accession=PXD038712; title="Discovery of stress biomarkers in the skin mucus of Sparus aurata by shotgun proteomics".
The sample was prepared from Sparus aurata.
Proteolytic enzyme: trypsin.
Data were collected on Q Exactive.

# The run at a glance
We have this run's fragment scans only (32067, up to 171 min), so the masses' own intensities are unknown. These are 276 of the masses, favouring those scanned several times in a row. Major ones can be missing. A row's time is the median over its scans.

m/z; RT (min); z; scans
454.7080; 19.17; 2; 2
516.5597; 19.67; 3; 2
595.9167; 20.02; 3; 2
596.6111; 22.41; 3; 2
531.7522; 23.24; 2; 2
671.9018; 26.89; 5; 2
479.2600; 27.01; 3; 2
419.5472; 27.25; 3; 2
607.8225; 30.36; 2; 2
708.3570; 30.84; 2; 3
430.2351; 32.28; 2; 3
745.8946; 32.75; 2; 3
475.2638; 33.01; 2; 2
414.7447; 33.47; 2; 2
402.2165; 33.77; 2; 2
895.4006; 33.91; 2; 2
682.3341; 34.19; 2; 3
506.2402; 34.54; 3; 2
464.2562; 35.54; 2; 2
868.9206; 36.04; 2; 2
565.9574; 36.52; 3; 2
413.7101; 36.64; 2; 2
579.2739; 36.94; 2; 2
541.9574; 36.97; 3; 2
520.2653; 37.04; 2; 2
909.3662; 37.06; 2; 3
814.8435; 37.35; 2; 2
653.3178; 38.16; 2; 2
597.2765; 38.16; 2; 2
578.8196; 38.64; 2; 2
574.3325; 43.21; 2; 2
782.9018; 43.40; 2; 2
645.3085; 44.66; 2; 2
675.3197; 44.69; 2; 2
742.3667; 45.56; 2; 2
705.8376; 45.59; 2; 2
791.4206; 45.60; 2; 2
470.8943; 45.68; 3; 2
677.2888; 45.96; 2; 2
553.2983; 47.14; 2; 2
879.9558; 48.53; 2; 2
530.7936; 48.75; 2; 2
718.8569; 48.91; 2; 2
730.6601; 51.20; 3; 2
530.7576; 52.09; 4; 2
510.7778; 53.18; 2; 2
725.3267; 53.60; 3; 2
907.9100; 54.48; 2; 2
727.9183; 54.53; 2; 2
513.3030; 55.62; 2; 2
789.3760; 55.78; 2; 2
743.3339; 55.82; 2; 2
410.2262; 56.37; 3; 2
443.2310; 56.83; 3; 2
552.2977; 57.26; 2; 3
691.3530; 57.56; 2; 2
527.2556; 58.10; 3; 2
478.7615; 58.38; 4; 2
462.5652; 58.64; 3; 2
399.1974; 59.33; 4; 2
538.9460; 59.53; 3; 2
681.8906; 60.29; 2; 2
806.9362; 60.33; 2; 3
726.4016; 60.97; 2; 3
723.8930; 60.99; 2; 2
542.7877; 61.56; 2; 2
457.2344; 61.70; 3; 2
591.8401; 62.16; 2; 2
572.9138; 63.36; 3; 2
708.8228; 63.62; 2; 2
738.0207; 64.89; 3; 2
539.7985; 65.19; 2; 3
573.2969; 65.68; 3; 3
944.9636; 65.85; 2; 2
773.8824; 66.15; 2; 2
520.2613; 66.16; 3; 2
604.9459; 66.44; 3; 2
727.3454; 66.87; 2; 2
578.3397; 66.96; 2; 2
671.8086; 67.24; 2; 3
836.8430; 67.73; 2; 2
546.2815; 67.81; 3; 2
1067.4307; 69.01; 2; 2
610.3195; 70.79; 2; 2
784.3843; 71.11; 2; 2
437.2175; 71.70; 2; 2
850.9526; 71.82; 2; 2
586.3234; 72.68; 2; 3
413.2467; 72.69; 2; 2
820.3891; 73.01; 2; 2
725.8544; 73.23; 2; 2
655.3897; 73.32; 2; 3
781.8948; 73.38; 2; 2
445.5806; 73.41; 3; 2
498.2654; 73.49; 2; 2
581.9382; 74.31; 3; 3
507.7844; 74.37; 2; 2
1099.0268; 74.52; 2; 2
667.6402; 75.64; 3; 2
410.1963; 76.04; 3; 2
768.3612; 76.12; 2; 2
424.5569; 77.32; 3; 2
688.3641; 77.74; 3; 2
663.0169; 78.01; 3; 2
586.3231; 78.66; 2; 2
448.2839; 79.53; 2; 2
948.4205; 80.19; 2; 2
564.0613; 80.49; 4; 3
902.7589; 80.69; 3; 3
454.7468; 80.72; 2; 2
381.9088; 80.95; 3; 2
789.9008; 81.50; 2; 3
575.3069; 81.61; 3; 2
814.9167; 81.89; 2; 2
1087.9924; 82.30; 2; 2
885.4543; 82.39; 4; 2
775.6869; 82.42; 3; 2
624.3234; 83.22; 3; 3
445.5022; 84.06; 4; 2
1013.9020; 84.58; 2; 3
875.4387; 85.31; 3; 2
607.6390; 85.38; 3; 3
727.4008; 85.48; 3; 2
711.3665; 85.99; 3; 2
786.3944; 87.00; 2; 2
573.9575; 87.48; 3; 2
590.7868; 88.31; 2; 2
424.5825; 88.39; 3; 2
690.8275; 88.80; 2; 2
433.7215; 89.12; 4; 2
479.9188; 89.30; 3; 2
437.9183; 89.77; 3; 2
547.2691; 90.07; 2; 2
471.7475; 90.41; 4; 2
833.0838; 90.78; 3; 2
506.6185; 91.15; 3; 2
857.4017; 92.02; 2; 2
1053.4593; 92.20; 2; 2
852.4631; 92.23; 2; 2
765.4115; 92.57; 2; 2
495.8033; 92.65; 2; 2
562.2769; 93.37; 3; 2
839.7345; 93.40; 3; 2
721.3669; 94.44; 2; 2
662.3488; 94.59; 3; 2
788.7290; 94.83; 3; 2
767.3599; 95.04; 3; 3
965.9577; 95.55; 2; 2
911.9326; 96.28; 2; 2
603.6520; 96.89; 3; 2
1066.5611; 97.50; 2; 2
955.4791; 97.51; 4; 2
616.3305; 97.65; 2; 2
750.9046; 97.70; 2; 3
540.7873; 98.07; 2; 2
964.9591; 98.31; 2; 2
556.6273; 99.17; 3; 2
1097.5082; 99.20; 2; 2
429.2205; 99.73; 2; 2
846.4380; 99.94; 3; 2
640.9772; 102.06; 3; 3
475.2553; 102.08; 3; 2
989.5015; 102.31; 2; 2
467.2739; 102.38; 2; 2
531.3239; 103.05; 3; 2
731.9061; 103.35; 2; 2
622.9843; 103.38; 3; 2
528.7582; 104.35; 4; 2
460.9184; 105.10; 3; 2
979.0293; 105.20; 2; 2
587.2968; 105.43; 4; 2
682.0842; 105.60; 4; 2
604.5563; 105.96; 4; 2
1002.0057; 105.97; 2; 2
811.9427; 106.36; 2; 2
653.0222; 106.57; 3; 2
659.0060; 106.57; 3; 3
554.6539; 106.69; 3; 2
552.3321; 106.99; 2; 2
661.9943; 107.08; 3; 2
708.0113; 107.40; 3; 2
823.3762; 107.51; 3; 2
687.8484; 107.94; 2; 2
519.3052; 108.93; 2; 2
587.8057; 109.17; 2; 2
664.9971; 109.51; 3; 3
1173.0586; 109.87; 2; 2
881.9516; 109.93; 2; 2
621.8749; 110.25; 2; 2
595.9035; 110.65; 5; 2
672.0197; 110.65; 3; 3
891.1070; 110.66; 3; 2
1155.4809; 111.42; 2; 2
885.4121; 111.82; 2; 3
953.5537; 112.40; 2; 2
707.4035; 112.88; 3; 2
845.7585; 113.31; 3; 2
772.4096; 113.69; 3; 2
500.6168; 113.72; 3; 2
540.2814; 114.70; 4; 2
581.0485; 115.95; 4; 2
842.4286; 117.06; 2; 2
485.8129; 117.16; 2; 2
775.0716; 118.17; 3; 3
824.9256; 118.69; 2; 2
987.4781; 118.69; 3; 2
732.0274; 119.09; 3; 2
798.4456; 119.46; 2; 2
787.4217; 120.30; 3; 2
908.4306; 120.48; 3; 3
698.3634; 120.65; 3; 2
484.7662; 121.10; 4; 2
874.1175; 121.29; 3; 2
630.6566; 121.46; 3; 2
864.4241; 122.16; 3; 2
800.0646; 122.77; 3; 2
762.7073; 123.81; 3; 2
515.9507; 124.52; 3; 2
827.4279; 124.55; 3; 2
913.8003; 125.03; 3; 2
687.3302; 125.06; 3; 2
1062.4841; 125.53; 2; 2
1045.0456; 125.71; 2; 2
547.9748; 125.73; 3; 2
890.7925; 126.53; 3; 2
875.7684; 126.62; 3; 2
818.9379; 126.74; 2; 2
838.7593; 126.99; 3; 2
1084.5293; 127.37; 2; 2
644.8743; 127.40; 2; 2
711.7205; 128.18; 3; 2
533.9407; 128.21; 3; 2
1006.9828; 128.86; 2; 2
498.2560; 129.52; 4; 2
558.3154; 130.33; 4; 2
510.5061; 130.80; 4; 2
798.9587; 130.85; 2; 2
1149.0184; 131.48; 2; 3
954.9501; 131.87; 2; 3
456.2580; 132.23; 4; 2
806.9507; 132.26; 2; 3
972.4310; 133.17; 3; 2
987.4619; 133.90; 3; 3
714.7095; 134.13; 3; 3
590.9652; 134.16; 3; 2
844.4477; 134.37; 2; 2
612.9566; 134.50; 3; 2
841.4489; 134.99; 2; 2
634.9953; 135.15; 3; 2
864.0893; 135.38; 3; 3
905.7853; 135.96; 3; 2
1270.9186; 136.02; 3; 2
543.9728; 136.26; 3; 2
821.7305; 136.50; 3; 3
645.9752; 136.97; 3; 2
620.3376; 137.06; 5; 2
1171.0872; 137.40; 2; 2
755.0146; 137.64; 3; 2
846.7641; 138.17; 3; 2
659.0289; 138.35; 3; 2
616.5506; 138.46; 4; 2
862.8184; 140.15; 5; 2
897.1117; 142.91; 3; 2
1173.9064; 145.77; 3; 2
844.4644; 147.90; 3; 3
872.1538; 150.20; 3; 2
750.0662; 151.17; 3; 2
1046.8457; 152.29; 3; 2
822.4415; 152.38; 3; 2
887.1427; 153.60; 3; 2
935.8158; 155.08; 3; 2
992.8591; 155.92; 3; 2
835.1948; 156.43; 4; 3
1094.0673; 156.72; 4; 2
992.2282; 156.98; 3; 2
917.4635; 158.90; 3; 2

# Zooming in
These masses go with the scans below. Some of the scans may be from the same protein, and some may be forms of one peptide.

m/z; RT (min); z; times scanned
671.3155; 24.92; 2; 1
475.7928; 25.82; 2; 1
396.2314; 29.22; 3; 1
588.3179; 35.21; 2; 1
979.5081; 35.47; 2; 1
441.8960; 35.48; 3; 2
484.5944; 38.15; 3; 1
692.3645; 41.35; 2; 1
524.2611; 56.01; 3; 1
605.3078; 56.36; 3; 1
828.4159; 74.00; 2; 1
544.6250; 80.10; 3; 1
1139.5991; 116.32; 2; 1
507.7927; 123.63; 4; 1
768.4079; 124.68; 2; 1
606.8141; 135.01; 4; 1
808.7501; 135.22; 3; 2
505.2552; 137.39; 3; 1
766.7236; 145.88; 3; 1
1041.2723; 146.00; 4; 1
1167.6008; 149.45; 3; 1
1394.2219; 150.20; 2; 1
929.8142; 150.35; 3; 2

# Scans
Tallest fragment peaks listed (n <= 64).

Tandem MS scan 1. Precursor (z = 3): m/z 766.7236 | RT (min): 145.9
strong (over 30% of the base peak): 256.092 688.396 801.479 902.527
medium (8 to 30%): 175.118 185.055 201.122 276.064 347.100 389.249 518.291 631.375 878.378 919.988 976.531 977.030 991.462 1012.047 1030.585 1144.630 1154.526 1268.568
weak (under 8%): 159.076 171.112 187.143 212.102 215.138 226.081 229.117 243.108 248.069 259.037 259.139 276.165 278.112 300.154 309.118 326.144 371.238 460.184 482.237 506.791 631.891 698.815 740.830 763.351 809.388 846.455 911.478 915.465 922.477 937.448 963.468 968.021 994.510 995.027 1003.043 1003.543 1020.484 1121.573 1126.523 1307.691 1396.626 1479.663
Peak identities: 175.118 -> y1, 276.165 -> y2, 389.249 -> y3, 518.291 -> y4, 631.375 -> y5, 688.396 -> y6, 801.479 -> y7, 902.527 -> y8, 1030.585 -> y9, 1144.630 -> y10, 1307.691 -> y11, 846.455 -> y14²⁺, 919.988 -> y15²⁺, 976.531 -> y16²⁺, 1012.047 -> y17²⁺, 276.064 -> b2, 347.100 -> b3, 460.184 -> b4, 763.351 -> b6, 878.378 -> b7, 991.462 -> b8, 1154.526 -> b9, 1268.568 -> b10, 1396.626 -> b11, 698.815 -> b11²⁺, 259.139 -> y2-NH3, 371.238 -> y3-H2O, 506.791 -> y9-H2O²⁺, 911.478 -> y15-NH3²⁺, 968.021 -> y16-NH3²⁺, 1003.043 -> y17-H2O²⁺, 1003.543 -> y17-NH3²⁺, 1479.663 -> b12-H2O, 740.830 -> b12-NH3²⁺, 248.069 -> a2, 963.468 -> a8, 1126.523 -> a9, 171.112 -> int. LG, 187.143 -> int. TL-CO, 201.122 -> int. DL-CO, 215.138 -> int. TL, 229.117 -> int. DL, 243.108 -> int. NQ, 278.112 -> int. YN, 300.154 -> int. GLE, 977.030 -> y16²⁺ iso1
Peptide call: DC[Carbamidomethyl]AIFRDLYNQTLGLELTR
P(correct): 99%
Source protein: Envoplakin-like (LOC115575925, A0A671TZM8)

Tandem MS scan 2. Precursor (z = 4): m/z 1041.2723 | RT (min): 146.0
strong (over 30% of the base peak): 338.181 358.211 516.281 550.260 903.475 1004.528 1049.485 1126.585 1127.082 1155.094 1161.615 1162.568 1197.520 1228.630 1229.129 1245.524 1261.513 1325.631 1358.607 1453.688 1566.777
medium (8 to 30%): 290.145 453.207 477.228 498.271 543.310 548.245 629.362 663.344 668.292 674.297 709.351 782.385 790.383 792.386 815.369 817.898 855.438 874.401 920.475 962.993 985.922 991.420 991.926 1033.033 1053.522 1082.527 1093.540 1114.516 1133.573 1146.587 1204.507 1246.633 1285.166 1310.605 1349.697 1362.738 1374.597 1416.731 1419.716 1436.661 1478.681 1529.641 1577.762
Peak identities: 477.228 -> y4, 1126.585 -> y19²⁺, 1155.094 -> y20²⁺, 1228.630 -> y21²⁺, 1285.166 -> y22²⁺, 1349.697 -> y23²⁺, 709.351 -> b6, 1093.540 -> b10, 962.993 -> y16-NH3²⁺, 1146.587 -> y20-NH3²⁺, 1127.082 -> y19²⁺ iso1, 1229.129 -> y21²⁺ iso1
Peptide call: LFYGDLGPMVNQEELFGPVNLEQLRFPTTEHITNDK
P(correct): 60%
Not ruled out: something unlisted (40%)
Source protein: Interferon regulatory factor 6 (IRF6, A0A671TSN8), if the peptide is right

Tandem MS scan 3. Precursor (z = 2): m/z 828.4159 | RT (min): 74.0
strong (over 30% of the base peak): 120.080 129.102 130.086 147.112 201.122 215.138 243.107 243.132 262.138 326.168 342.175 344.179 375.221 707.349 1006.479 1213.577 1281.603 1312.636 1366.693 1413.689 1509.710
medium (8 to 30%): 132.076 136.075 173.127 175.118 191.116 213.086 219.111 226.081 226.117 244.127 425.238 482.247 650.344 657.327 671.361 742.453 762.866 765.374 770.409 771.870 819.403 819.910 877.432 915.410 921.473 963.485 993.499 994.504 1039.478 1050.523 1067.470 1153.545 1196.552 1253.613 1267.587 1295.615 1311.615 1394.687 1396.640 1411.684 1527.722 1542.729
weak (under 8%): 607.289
Peak identities: 147.112 -> y1, 262.138 -> y2, 375.221 -> y3, 650.344 -> y5, 765.374 -> y6, 921.473 -> y7, 1050.523 -> y8, 1213.577 -> y9, 607.289 -> y9²⁺, 1312.636 -> y10, 1413.689 -> y11, 707.349 -> y11²⁺, 1542.729 -> y12, 771.870 -> y12²⁺, 243.132 -> b2, 344.179 -> b3, 1006.479 -> b8, 1153.545 -> b9, 1281.603 -> b10, 1394.687 -> b11, 1509.710 -> b12, 129.102 -> y1-H2O, 130.086 -> y1-NH3, 244.127 -> y2-H2O, 1196.552 -> y9-NH3, 1295.615 -> y10-NH3, 762.866 -> y12-H2O²⁺, 326.168 -> b3-H2O, 425.238 -> b4-H2O, 215.138 -> a2, 1253.613 -> a10, 1366.693 -> a11, 819.403 -> precursor-H2O²⁺, 173.127 -> int. TV-CO, 201.122 -> int. TV, 120.080 -> imm. F, 136.075 -> imm. Y, 819.910 -> precursor-H2O²⁺ iso1
Peptide call: IETVYERDFQLDK
P(correct): 99%
Source protein: Envoplakin-like (LOC115575925, A0A671TZM8)

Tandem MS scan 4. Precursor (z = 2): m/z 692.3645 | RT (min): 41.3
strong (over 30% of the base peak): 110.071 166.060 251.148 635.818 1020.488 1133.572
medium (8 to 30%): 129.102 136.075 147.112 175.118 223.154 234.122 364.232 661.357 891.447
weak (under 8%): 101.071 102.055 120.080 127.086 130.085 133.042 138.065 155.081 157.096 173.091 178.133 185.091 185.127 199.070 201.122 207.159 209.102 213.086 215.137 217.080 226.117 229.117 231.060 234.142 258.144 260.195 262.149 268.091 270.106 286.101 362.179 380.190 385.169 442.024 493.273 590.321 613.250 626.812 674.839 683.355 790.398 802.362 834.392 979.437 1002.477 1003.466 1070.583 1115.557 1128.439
Peak identities: 175.118 -> y1, 262.149 -> y2, 590.321 -> y5, 661.357 -> y6, 790.398 -> y7, 891.447 -> y8, 1020.488 -> y9, 1133.572 -> y10, 635.818 -> y11²⁺, 251.148 -> b2, 364.232 -> b3, 493.273 -> b4, 1002.477 -> y9-H2O, 1003.466 -> y9-NH3, 1115.557 -> y10-H2O, 626.812 -> y11-H2O²⁺, 223.154 -> a2, 683.355 -> precursor-H2O²⁺, 155.081 -> int. AT-H2O, 173.091 -> int. AT, 201.122 -> int. IS, 362.179 -> int. HLE-H2O, 380.190 -> int. HLE, 102.055 -> imm. E, 110.071 -> imm. H
Peptide call: IHLETEATNISR
P(correct): 99%
Source protein: Envoplakin-like (LOC115575925, A0A671TZM8)

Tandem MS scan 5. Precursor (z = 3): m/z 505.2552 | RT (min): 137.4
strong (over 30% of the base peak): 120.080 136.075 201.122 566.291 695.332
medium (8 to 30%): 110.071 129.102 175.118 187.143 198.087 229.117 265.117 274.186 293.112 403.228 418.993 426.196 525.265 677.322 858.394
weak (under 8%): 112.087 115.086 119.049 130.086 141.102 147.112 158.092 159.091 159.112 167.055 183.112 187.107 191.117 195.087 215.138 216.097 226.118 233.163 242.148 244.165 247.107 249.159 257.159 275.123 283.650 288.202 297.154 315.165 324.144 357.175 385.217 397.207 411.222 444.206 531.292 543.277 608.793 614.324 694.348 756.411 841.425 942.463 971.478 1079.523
Peak identities: 175.118 -> y1, 274.186 -> y2, 403.228 -> y3, 566.291 -> y4, 283.650 -> y4²⁺, 695.332 -> y5, 858.394 -> y6, 971.478 -> y7, 229.117 -> b2, 357.175 -> b3, 444.206 -> b4, 543.277 -> b5, 158.092 -> y1-NH3, 257.159 -> y2-NH3, 385.217 -> y3-H2O, 677.322 -> y5-H2O, 426.196 -> b4-H2O, 525.265 -> b5-H2O, 201.122 -> a2, 159.112 -> int. SV-CO, 187.107 -> int. SV, 198.087 -> int. QS-H2O, 216.097 -> int. QS, 242.148 -> int. LQ, 265.117 -> int. YE-CO, 293.112 -> int. YE, 297.154 -> int. QSV-H2O, 315.165 -> int. QSV, 112.087 -> imm. R-NH3, 136.075 -> imm. Y
Peptide call: DLQSVLYEYEVR
P(correct): 99%
Source protein: Envoplakin-like (LOC115575925, A0A671TZM8)

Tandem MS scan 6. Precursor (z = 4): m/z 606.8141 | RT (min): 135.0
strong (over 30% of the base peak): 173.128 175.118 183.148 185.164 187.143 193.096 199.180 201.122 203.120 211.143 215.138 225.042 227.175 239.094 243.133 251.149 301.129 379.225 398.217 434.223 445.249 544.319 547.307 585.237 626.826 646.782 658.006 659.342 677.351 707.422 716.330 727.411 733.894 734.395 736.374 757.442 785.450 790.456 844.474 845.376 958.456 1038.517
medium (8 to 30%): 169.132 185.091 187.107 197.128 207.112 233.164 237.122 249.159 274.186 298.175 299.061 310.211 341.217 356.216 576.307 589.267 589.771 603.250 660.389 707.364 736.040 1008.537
Peak identities: 1038.517 -> y8, 576.307 -> y9²⁺, 626.826 -> y10²⁺, 677.351 -> y11²⁺, 733.894 -> y12²⁺, 301.129 -> b2, 603.250 -> b5, 716.330 -> b6, 845.376 -> b7, 958.456 -> b8, 585.237 -> b5-H2O, 734.395 -> y12²⁺ iso1
Peptide call: HYNSTLELLTTLYQERDTVK
P(correct): 90%
Source protein: Envoplakin-like (LOC115575925, A0A671TZM8)
Likely also present: IHFPLVTYSPIISAEK (3+, m/z 605.67): 251.149 -> b2, 398.217 -> b3, 434.223 -> y4, 547.307 -> y5, 660.389 -> y6, 707.422 -> b6, 757.442 -> y7, 844.474 -> y8

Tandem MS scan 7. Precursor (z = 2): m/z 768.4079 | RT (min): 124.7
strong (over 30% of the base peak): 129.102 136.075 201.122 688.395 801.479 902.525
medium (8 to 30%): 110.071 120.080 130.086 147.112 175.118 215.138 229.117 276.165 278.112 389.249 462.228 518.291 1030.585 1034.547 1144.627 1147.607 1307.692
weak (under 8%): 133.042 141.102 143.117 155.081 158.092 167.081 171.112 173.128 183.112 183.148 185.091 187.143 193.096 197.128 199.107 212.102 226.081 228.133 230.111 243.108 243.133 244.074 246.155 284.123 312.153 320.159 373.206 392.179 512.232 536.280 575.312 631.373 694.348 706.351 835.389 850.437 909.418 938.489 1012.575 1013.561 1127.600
Relative to scan 1, the neutral mass is about 762.35 Da lighter. Shared peaks include that scan's y4, y5, y6, y7, y8, y9, y10 and y11. Shifted by that mass: scan 1's b8 to 229.117 (b2 here), b9 to 392.179 (b3 here).
Peak identities: 175.118 -> y1, 276.165 -> y2, 389.249 -> y3, 518.291 -> y4, 631.373 -> y5, 688.395 -> y6, 801.479 -> y7, 902.525 -> y8, 1030.585 -> y9, 1144.627 -> y10, 1307.692 -> y11, 229.117 -> b2, 392.179 -> b3, 158.092 -> y1-NH3, 1012.575 -> y9-H2O, 1013.561 -> y9-NH3, 1127.600 -> y10-NH3, 201.122 -> a2, 143.117 -> int. LG-CO, 171.112 -> int. LG, 187.143 -> int. TL-CO, 197.128 -> int. TL-H2O, 212.102 -> int. QT-H2O, 215.138 -> int. TL, 230.111 -> int. QT, 243.108 -> int. NQ, 243.133 -> int. LE, 278.112 -> int. YN, 136.075 -> imm. Y
Peptide call: DLYNQTLGLELTR
P(correct): 99%
Source protein: Envoplakin-like (LOC115575925, A0A671TZM8)

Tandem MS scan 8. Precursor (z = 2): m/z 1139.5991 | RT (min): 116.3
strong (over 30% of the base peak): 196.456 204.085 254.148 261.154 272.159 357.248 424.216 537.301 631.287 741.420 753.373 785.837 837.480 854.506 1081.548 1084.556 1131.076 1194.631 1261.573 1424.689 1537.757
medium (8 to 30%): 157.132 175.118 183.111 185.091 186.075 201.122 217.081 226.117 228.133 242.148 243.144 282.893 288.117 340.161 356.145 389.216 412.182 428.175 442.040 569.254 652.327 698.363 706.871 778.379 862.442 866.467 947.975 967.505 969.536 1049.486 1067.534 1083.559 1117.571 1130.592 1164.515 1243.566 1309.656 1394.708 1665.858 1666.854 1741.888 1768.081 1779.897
Peak identities: 261.154 -> y2, 424.216 -> y3, 537.301 -> y4, 652.327 -> y5, 753.373 -> y6, 866.467 -> y7, 967.505 -> y8, 1081.548 -> y9, 1194.631 -> y10, 1309.656 -> y11, 1424.689 -> y12, 1537.757 -> y13, 1665.858 -> y14, 1779.897 -> y15, 201.122 -> b2, 272.159 -> b3, 741.420 -> b7, 854.506 -> b8, 969.536 -> b9, 1084.556 -> b10, 706.871 -> b13²⁺, 1741.888 -> b16, 243.144 -> y2-H2O, 183.111 -> b2-H2O, 254.148 -> b3-H2O, 837.480 -> b8-NH3, 1067.534 -> b10-NH3, 1394.708 -> b13-H2O, 698.363 -> b13-NH3²⁺, 862.442 -> b16-H2O²⁺, 1130.592 -> precursor-H2O²⁺, 1131.076 -> precursor-NH3²⁺, 217.081 -> int. TD, 228.133 -> int. IN, 1666.854 -> y14 iso1
Peptide call: LSAINNKIDDINTLTDLYNK
P(correct): 99%
Source protein: Envoplakin-like (LOC115575925, A0A671TZM8)

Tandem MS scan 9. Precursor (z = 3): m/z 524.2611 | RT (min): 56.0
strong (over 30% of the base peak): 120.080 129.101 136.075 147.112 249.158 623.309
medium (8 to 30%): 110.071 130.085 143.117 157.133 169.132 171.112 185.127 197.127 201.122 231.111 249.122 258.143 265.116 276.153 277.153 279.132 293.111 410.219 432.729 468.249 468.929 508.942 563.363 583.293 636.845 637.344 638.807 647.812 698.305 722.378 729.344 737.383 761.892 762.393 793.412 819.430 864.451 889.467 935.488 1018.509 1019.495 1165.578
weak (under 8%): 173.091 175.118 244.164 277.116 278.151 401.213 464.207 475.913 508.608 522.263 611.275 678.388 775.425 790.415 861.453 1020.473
Peak identities: 147.112 -> y1, 276.153 -> y2, 775.425 -> y6, 889.467 -> y7, 1018.509 -> y8, 1165.578 -> y9, 583.293 -> y9²⁺, 647.812 -> y10²⁺, 729.344 -> y11²⁺, 277.153 -> b2, 129.101 -> y1-H2O, 130.085 -> y1-NH3, 258.143 -> y2-H2O, 638.807 -> y10-H2O²⁺, 249.158 -> a2, 249.122 -> int. EF-CO, 265.116 -> int. YE-CO, 277.116 -> int. EF, 293.111 -> int. YE, 120.080 -> imm. F, 136.075 -> imm. Y
Peptide call: IYEFENTRIEEK
P(correct): 99%
Source protein: Envoplakin-like (LOC115575925, A0A671TZM8)

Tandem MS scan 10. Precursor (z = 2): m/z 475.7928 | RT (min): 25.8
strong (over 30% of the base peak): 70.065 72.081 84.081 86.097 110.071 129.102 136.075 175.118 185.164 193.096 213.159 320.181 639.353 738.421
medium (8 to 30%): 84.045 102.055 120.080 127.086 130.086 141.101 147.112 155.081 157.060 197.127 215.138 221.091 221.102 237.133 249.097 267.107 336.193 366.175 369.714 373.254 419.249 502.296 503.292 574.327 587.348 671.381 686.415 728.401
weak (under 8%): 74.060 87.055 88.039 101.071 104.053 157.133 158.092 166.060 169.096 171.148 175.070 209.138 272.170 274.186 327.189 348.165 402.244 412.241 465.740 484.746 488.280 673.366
Peak identities: 175.118 -> y1, 274.186 -> y2, 373.254 -> y3, 502.296 -> y4, 639.353 -> y5, 320.181 -> y5²⁺, 738.421 -> y6, 369.714 -> y6²⁺, 419.249 -> y7²⁺, 213.159 -> b2, 158.092 -> y1-NH3, 185.164 -> a2, 209.138 -> int. VH-CO, 237.133 -> int. VH, 249.097 -> int. HE-H2O, 267.107 -> int. HE, 348.165 -> int. VHE-H2O, 366.175 -> int. VHE, 72.081 -> imm. V, 84.045 -> imm. E-H2O, 86.097 -> imm. L/I, 102.055 -> imm. E, 110.071 -> imm. H
Peptide call: IVVHEVVR
P(correct): 99%
Source protein: Envoplakin-like (LOC115575925, A0A671TZM8)
Likely also present: GYGPATQVR (2+, m/z 474.75): 221.091 -> b2, 402.244 -> y3, 503.292 -> y4, 574.327 -> y5, 671.381 -> y6, 728.401 -> y7

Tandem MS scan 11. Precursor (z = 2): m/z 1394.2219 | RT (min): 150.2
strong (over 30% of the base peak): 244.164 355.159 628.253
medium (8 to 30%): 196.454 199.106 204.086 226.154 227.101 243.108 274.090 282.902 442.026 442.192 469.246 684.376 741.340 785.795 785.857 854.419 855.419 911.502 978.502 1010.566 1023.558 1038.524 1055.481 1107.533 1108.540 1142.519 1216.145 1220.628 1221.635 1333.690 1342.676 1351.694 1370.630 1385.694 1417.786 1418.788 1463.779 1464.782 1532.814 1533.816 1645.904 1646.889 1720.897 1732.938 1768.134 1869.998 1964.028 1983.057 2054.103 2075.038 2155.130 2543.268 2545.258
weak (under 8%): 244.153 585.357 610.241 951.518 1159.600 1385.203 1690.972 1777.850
Peak identities: 684.376 -> y6, 911.502 -> y8, 1010.566 -> y9, 1417.786 -> y12, 1532.814 -> y13, 1645.904 -> y14, 1732.938 -> y15, 1869.998 -> y16, 1983.057 -> y17, 2054.103 -> y18, 2155.130 -> y19, 243.108 -> b2, 1055.481 -> b9, 1142.519 -> b10, 1370.630 -> b12, 1777.850 -> b15, 1385.203 -> precursor-H2O²⁺, 1385.694 -> precursor-NH3²⁺, 1418.788 -> y12 iso1, 1533.816 -> y13 iso1
Peptide call: NQDFQTALHSLDFFLVNLPNNAIR
P(correct): 90%
Source protein: Envoplakin-like (LOC115575925, A0A671TZM8)

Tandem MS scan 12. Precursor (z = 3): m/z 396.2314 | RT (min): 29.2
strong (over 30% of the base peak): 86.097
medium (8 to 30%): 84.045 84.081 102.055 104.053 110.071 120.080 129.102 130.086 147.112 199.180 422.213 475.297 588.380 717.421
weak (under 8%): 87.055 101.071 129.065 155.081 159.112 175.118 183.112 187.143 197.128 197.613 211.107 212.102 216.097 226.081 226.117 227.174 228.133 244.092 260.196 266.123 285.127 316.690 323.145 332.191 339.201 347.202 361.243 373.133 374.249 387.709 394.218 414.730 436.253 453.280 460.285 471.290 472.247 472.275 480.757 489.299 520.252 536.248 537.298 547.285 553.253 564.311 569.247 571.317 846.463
Peak identities: 147.112 -> y1, 374.249 -> y3, 475.297 -> y4, 588.380 -> y5, 717.421 -> y6, 846.463 -> y7, 480.757 -> y8²⁺, 537.298 -> y9²⁺, 227.174 -> b2, 129.102 -> y1-H2O, 130.086 -> y1-NH3, 414.730 -> y7-H2O²⁺, 472.247 -> y8-NH3²⁺, 199.180 -> a2, 216.097 -> int. NE-CO, 226.081 -> int. NE-H2O, 228.133 -> int. LN, 244.092 -> int. NE, 373.133 -> int. NEE, 84.045 -> imm. E-H2O, 84.081 -> imm. K-NH3, 86.097 -> imm. L/I, 87.055 -> imm. N, 102.055 -> imm. E
Peptide call: ILNEEITARK
P(correct): 99%
Source protein: Envoplakin-like (LOC115575925, A0A671TZM8)

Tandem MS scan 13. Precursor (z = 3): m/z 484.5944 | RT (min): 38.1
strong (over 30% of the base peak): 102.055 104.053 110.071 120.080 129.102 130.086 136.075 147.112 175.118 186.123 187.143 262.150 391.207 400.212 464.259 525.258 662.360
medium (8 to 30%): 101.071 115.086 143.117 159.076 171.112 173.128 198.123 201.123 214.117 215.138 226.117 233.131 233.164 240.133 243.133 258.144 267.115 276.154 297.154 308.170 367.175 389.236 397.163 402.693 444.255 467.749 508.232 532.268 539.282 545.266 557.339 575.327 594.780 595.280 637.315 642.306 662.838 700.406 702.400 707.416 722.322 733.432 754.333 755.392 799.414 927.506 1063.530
Peak identities: 147.112 -> y1, 276.154 -> y2, 389.236 -> y3, 702.400 -> y6, 927.506 -> y8, 464.259 -> y8²⁺, 525.258 -> b4, 467.749 -> b8²⁺, 1063.530 -> b9, 532.268 -> b9²⁺, 129.102 -> y1-H2O, 130.086 -> y1-NH3, 258.144 -> y2-H2O, 508.232 -> b4-NH3, 367.175 -> b6-NH3²⁺, 402.693 -> b7-NH3²⁺, 297.154 -> int. PQA, 397.163 -> int. MQH, 539.282 -> int. PQALE, 101.071 -> imm. Q, 102.055 -> imm. E, 104.053 -> imm. M, 110.071 -> imm. H
Peptide call: KMQHPQALEIEK
P(correct): 99%
Source protein: Envoplakin-like (LOC115575925, A0A671TZM8)

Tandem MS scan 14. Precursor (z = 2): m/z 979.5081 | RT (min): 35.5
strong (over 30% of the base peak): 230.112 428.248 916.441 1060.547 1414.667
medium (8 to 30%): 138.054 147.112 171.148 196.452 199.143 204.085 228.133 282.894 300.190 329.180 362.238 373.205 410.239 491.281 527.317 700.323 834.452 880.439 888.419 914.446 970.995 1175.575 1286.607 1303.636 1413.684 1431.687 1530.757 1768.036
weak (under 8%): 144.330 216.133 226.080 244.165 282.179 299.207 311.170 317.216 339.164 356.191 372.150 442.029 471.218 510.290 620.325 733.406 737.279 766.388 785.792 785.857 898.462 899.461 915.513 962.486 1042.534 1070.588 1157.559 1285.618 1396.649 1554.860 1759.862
Peak identities: 147.112 -> y1, 362.238 -> y3, 491.281 -> y4, 620.325 -> y5, 733.406 -> y6, 834.452 -> y7, 1060.547 -> y9, 1175.575 -> y10, 1303.636 -> y11, 1431.687 -> y12, 1530.757 -> y13, 1759.862 -> y15, 880.439 -> y15²⁺, 199.143 -> b2, 300.190 -> b3, 428.248 -> b4, 527.317 -> b5, 898.462 -> b8, 1042.534 -> y9-H2O, 1157.559 -> y10-H2O, 1285.618 -> y11-H2O, 1286.607 -> y11-NH3, 1413.684 -> y12-H2O, 1414.667 -> y12-NH3, 282.179 -> b3-H2O, 410.239 -> b4-H2O, 510.290 -> b5-NH3, 171.148 -> a2, 970.995 -> precursor-NH3²⁺, 216.133 -> int. SK, 228.133 -> int. QV, 230.112 -> int. TQ, 311.170 -> int. VTQ-H2O, 329.180 -> int. VTQ, 356.191 -> int. QVQ, 372.150 -> int. QQD, 471.218 -> int. VQQD
Peptide call: VVTQVQQDPETLEESKK
P(correct): 99%
Source protein: Envoplakin-like (LOC115575925, A0A671TZM8)

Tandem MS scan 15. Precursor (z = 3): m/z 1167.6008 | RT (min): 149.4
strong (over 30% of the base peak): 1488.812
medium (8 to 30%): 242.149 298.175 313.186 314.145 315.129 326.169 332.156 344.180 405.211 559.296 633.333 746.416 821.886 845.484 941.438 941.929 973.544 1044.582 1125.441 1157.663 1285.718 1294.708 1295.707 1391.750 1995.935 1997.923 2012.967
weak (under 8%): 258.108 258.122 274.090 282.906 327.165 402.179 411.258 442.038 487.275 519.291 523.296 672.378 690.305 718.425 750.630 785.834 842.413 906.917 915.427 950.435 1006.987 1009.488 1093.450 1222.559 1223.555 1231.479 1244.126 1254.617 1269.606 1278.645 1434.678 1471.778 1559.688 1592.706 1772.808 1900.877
Peak identities: 332.156 -> y3, 1294.708 -> y13, 1391.750 -> y14, 1488.812 -> y15, 242.149 -> b2, 405.211 -> b3, 821.886 -> b14²⁺, 950.435 -> b16²⁺, 2012.967 -> b17, 1006.987 -> b17²⁺, 314.145 -> y3-H2O, 315.129 -> y3-NH3, 1471.778 -> y15-NH3, 941.438 -> b16-H2O²⁺, 941.929 -> b16-NH3²⁺, 1995.935 -> b17-NH3, 313.186 -> int. QAL, 519.291 -> int. PPGPGL, 1295.707 -> y13 iso1
Peptide call: QLYC[Carbamidomethyl]LLQTHQGQDGWALPPGPGLNIVQALQGQ
P(correct): 90%
Source protein: Interferon regulatory factor 6 (IRF6, A0A671TSN8)

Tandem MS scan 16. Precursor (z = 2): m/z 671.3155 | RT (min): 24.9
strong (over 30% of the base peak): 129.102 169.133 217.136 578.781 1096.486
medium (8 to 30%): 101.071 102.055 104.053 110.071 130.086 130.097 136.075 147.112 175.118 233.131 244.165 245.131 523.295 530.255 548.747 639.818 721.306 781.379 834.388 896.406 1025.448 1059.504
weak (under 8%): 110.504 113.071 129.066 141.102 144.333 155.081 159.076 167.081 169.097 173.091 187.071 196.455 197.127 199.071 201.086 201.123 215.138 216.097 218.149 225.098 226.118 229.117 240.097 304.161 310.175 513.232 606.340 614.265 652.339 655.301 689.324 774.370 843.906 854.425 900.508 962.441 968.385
Peak identities: none made
Peptide call: no reliable match

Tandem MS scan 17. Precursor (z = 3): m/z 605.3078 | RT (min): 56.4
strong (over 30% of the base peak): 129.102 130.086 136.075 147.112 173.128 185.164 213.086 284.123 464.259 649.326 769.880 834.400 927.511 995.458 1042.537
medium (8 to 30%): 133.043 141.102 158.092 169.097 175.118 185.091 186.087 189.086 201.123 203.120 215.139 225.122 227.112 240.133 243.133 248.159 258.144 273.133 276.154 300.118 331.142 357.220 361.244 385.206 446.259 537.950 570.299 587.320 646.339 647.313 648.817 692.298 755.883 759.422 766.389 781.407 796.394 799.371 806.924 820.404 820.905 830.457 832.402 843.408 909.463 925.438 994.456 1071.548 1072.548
Peak identities: 147.112 -> y1, 276.154 -> y2, 357.220 -> b3, 649.326 -> b5, 796.394 -> b6, 925.438 -> b7, 648.817 -> b10²⁺, 769.880 -> b12²⁺, 834.400 -> b13²⁺, 129.102 -> y1-H2O, 130.086 -> y1-NH3, 258.144 -> y2-H2O, 227.112 -> b2-NH3, 136.075 -> imm. Y
Peptide call: SRIYEFENTRIEEK
P(correct): 99%
Source protein: Envoplakin-like (LOC115575925, A0A671TZM8)

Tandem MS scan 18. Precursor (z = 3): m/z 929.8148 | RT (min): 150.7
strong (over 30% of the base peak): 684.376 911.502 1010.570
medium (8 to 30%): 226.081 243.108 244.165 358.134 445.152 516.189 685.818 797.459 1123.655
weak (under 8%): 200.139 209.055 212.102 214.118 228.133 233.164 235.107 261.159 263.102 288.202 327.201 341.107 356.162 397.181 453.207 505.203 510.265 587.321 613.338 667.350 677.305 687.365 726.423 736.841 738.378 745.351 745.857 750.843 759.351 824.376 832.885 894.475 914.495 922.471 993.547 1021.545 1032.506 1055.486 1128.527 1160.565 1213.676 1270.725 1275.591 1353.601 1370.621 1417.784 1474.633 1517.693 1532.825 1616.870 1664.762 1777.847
The same neutral mass as scan 11, at another charge. Recurring here: that scan's b9, b12, b15, y6, y8, y9, y12 and y13.
Peak identities: 288.202 -> y2, 587.321 -> y5, 684.376 -> y6, 797.459 -> y7, 911.502 -> y8, 1010.570 -> y9, 1123.655 -> y10, 1270.725 -> y11, 1417.784 -> y12, 1532.825 -> y13, 243.108 -> b2, 358.134 -> b3, 505.203 -> b4, 1055.486 -> b9, 1370.621 -> b12, 685.818 -> b12²⁺, 1517.693 -> b13, 759.351 -> b13²⁺, 1664.762 -> b14, 832.885 -> b14²⁺, 1777.847 -> b15, 667.350 -> y6-NH3, 894.475 -> y8-NH3, 993.547 -> y9-NH3, 226.081 -> b2-NH3, 341.107 -> b3-NH3, 1353.601 -> b12-NH3, 677.305 -> b12-NH3²⁺, 750.843 -> b13-NH3²⁺, 824.376 -> b14-NH3²⁺, 200.139 -> int. NL-CO, 212.102 -> int. PN, 214.118 -> int. VN, 228.133 -> int. NL, 233.164 -> int. FL-CO, 235.107 -> int. DF-CO, 261.159 -> int. FL, 263.102 -> int. DF, 327.201 -> int. LVN, 397.181 -> int. PNNA, 453.207 -> int. HSLD, 510.265 -> int. PNNAI
Peptide call: NQDFQTALHSLDFFLVNLPNNAIR
P(correct): 99%
Source protein: Envoplakin-like (LOC115575925, A0A671TZM8)

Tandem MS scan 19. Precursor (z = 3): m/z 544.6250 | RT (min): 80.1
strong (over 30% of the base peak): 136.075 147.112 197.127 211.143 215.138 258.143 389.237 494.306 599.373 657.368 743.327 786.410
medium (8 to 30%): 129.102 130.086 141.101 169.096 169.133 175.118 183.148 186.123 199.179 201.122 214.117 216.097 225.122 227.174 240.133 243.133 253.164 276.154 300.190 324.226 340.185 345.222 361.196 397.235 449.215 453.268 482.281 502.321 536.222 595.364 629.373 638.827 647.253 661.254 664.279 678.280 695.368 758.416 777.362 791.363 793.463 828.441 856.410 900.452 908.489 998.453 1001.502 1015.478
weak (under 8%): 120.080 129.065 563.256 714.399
Peak identities: 147.112 -> y1, 276.154 -> y2, 389.237 -> y3, 502.321 -> y4, 599.373 -> y5, 300.190 -> y5²⁺, 714.399 -> y6, 828.441 -> y7, 638.827 -> y10²⁺, 695.368 -> y11²⁺, 243.133 -> b2, 129.102 -> y1-H2O, 130.086 -> y1-NH3, 258.143 -> y2-H2O, 225.122 -> b2-H2O, 494.306 -> b4-H2O, 657.368 -> b5-H2O, 786.410 -> b6-H2O, 900.452 -> b7-H2O, 1015.478 -> b8-H2O, 215.138 -> a2, 183.148 -> int. PL-CO, 199.179 -> int. LI-CO, 211.143 -> int. PL, 227.174 -> int. LI, 324.226 -> int. PLL, 449.215 -> int. RYE, 453.268 -> int. PLLE, 563.256 -> int. RYEN, 136.075 -> imm. Y
Peptide call: ELIRYENDPLLEK
P(correct): 99%
Source protein: Envoplakin-like (LOC115575925, A0A671TZM8)

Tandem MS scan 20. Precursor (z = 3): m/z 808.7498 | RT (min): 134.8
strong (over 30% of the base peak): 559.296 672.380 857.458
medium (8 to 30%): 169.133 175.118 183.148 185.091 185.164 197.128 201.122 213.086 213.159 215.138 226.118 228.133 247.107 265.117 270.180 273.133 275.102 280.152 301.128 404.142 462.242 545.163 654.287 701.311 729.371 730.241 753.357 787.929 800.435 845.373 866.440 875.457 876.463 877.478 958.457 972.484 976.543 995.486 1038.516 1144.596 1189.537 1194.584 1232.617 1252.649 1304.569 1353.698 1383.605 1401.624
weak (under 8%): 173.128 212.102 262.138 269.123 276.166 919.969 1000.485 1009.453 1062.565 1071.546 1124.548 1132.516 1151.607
Same neutral mass as scan 6, at another charge and at about the same time. Shared peaks include scan 6's b2, b7, b8 and y8.
Peak identities: 875.457 -> y7, 1038.516 -> y8, 1151.607 -> y9, 1252.649 -> y10, 1353.698 -> y11, 1062.565 -> y18²⁺, 301.128 -> b2, 845.373 -> b7, 958.457 -> b8, 1071.546 -> b9, 857.458 -> y7-H2O, 273.133 -> a2
Peptide call: HYNSTLELLTTLYQERDTVK
P(correct): 90%
Source protein: Envoplakin-like (LOC115575925, A0A671TZM8)

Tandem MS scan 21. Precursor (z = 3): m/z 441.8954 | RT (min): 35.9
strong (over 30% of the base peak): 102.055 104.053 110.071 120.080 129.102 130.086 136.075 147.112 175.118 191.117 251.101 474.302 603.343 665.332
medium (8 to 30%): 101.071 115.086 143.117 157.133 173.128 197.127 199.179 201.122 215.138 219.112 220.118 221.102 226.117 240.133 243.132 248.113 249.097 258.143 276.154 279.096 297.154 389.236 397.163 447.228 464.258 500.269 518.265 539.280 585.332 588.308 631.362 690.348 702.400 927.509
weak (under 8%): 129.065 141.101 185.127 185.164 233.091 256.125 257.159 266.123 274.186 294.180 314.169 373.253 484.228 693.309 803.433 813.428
Against scan 13, this peptide measures about 128.10 Da lighter. The peaks in common include that scan's y1, y2, y3, y6, y8 and y8²⁺. Moved by the same mass: scan 13's b4 to 397.163 (b3 here).
Peak identities: 147.112 -> y1, 276.154 -> y2, 389.236 -> y3, 631.362 -> y5, 702.400 -> y6, 927.509 -> y8, 464.258 -> y8²⁺, 397.163 -> b3, 693.309 -> b6, 129.102 -> y1-H2O, 130.086 -> y1-NH3, 258.143 -> y2-H2O, 500.269 -> y4-H2O, 813.428 -> y7-NH3, 588.308 -> y10-NH3²⁺, 297.154 -> int. PQA, 314.169 -> int. ALE, 539.280 -> int. PQALE, 101.071 -> imm. Q, 102.055 -> imm. E, 104.053 -> imm. M, 110.071 -> imm. H
Peptide call: MQHPQALEIEK
P(correct): 99%
Source protein: Envoplakin-like (LOC115575925, A0A671TZM8)

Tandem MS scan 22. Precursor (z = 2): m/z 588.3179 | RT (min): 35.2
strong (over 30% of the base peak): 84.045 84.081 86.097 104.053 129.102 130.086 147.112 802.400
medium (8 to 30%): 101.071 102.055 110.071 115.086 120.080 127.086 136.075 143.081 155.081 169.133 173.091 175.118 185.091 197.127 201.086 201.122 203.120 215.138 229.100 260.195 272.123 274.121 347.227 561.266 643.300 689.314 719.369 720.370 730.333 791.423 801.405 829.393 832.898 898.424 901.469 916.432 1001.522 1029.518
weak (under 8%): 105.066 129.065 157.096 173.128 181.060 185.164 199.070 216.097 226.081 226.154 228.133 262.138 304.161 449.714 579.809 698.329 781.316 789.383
Peak identities: 147.112 -> y1, 260.195 -> y2, 347.227 -> y3, 643.300 -> b5, 730.333 -> b6, 829.393 -> b7, 916.432 -> b8, 1029.518 -> b9, 129.102 -> y1-H2O, 130.086 -> y1-NH3, 898.424 -> b8-H2O, 449.714 -> b8-H2O²⁺, 801.405 -> a7, 1001.522 -> a9, 84.045 -> imm. E-H2O, 84.081 -> imm. K-NH3, 86.097 -> imm. L/I, 102.055 -> imm. E
Peptide call: RDIEESVSLK
P(correct): 99%
Source protein: Envoplakin-like (LOC115575925, A0A671TZM8)
Likely also present: AAMVLQQEER (2+, m/z 587.80): 143.081 -> b2, 175.118 -> y1, 274.121 -> b3, 304.161 -> y2, 689.314 -> y5, 802.400 -> y6, 901.469 -> y7

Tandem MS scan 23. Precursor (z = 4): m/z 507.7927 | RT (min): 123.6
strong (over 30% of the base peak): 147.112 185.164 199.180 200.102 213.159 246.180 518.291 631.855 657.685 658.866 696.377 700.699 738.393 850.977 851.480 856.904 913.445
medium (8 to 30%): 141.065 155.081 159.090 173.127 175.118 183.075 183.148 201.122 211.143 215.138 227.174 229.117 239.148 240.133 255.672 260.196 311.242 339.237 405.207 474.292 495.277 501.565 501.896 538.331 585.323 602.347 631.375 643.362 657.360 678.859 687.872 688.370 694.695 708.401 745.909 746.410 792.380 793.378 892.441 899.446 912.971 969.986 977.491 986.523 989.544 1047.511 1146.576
Peak identities: 147.112 -> y1, 246.180 -> y2, 173.127 -> y3²⁺, 474.292 -> y4, 602.347 -> y5, 631.855 -> y10²⁺, 696.377 -> y11²⁺, 745.909 -> y12²⁺, 850.977 -> y14²⁺, 200.102 -> b2, 538.331 -> b5, 657.360 -> b11²⁺, 585.323 -> y5-NH3, 183.075 -> b2-NH3, 339.237 -> int. KPI, 746.410 -> y12²⁺ iso1, 851.480 -> y14²⁺ iso1
Peptide call: AQKPIVEYREVIQEVVK
P(correct): 99%
Source protein: Envoplakin-like (LOC115575925, A0A671TZM8)

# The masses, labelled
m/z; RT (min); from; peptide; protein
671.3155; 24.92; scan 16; unknown; -
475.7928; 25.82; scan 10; IVVHEVVR; Envoplakin-like (A0A671TZM8)
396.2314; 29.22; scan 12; ILNEEITARK; Envoplakin-like (A0A671TZM8)
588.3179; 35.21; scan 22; RDIEESVSLK; Envoplakin-like (A0A671TZM8)
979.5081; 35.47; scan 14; VVTQVQQDPETLEESKK; Envoplakin-like (A0A671TZM8)
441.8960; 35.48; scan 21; MQHPQALEIEK; Envoplakin-like (A0A671TZM8)
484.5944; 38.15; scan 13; KMQHPQALEIEK; Envoplakin-like (A0A671TZM8)
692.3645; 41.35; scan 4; IHLETEATNISR; Envoplakin-like (A0A671TZM8)
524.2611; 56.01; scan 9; IYEFENTRIEEK; Envoplakin-like (A0A671TZM8)
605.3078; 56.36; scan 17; SRIYEFENTRIEEK; Envoplakin-like (A0A671TZM8)
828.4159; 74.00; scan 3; IETVYERDFQLDK; Envoplakin-like (A0A671TZM8)
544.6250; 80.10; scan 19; ELIRYENDPLLEK; Envoplakin-like (A0A671TZM8)
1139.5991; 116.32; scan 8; LSAINNKIDDINTLTDLYNK; Envoplakin-like (A0A671TZM8)
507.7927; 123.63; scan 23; AQKPIVEYREVIQEVVK; Envoplakin-like (A0A671TZM8)
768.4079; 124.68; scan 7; DLYNQTLGLELTR; Envoplakin-like (A0A671TZM8)
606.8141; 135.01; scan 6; HYNSTLELLTTLYQERDTVK; Envoplakin-like (A0A671TZM8)
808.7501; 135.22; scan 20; HYNSTLELLTTLYQERDTVK; Envoplakin-like (A0A671TZM8)
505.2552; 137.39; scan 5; DLQSVLYEYEVR; Envoplakin-like (A0A671TZM8)
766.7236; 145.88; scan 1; DC[Carbamidomethyl]AIFRDLYNQTLGLELTR; Envoplakin-like (A0A671TZM8)
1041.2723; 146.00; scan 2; LFYGDLGPMVNQEELFGPVNLEQLRFPTTEHITNDK (uncertain); IRF6, if the peptide is right
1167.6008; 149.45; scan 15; QLYC[Carbamidomethyl]LLQTHQGQDGWALPPGPGLNIVQALQGQ; IRF6
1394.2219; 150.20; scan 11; NQDFQTALHSLDFFLVNLPNNAIR; Envoplakin-like (A0A671TZM8)
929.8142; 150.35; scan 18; NQDFQTALHSLDFFLVNLPNNAIR; Envoplakin-like (A0A671TZM8)

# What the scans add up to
- Scans 1, 3, 4, 5, 6, 7, 8, 9, 10, 11, 12, 13, 14, 17, 18, 19, 20, 21, 22 and 23: 18 peptides of Envoplakin-like (LOC115575925, A0A671TZM8). These scans cover residues 129-140, 152-170, 284-303, 426-449, 487-498, 590-599, 697-709, 817-833, 922-938, 962-981, 995-1007, 1049-1056, 1073-1082, 1123-1136 and 1160-1171 of its 1709 residues.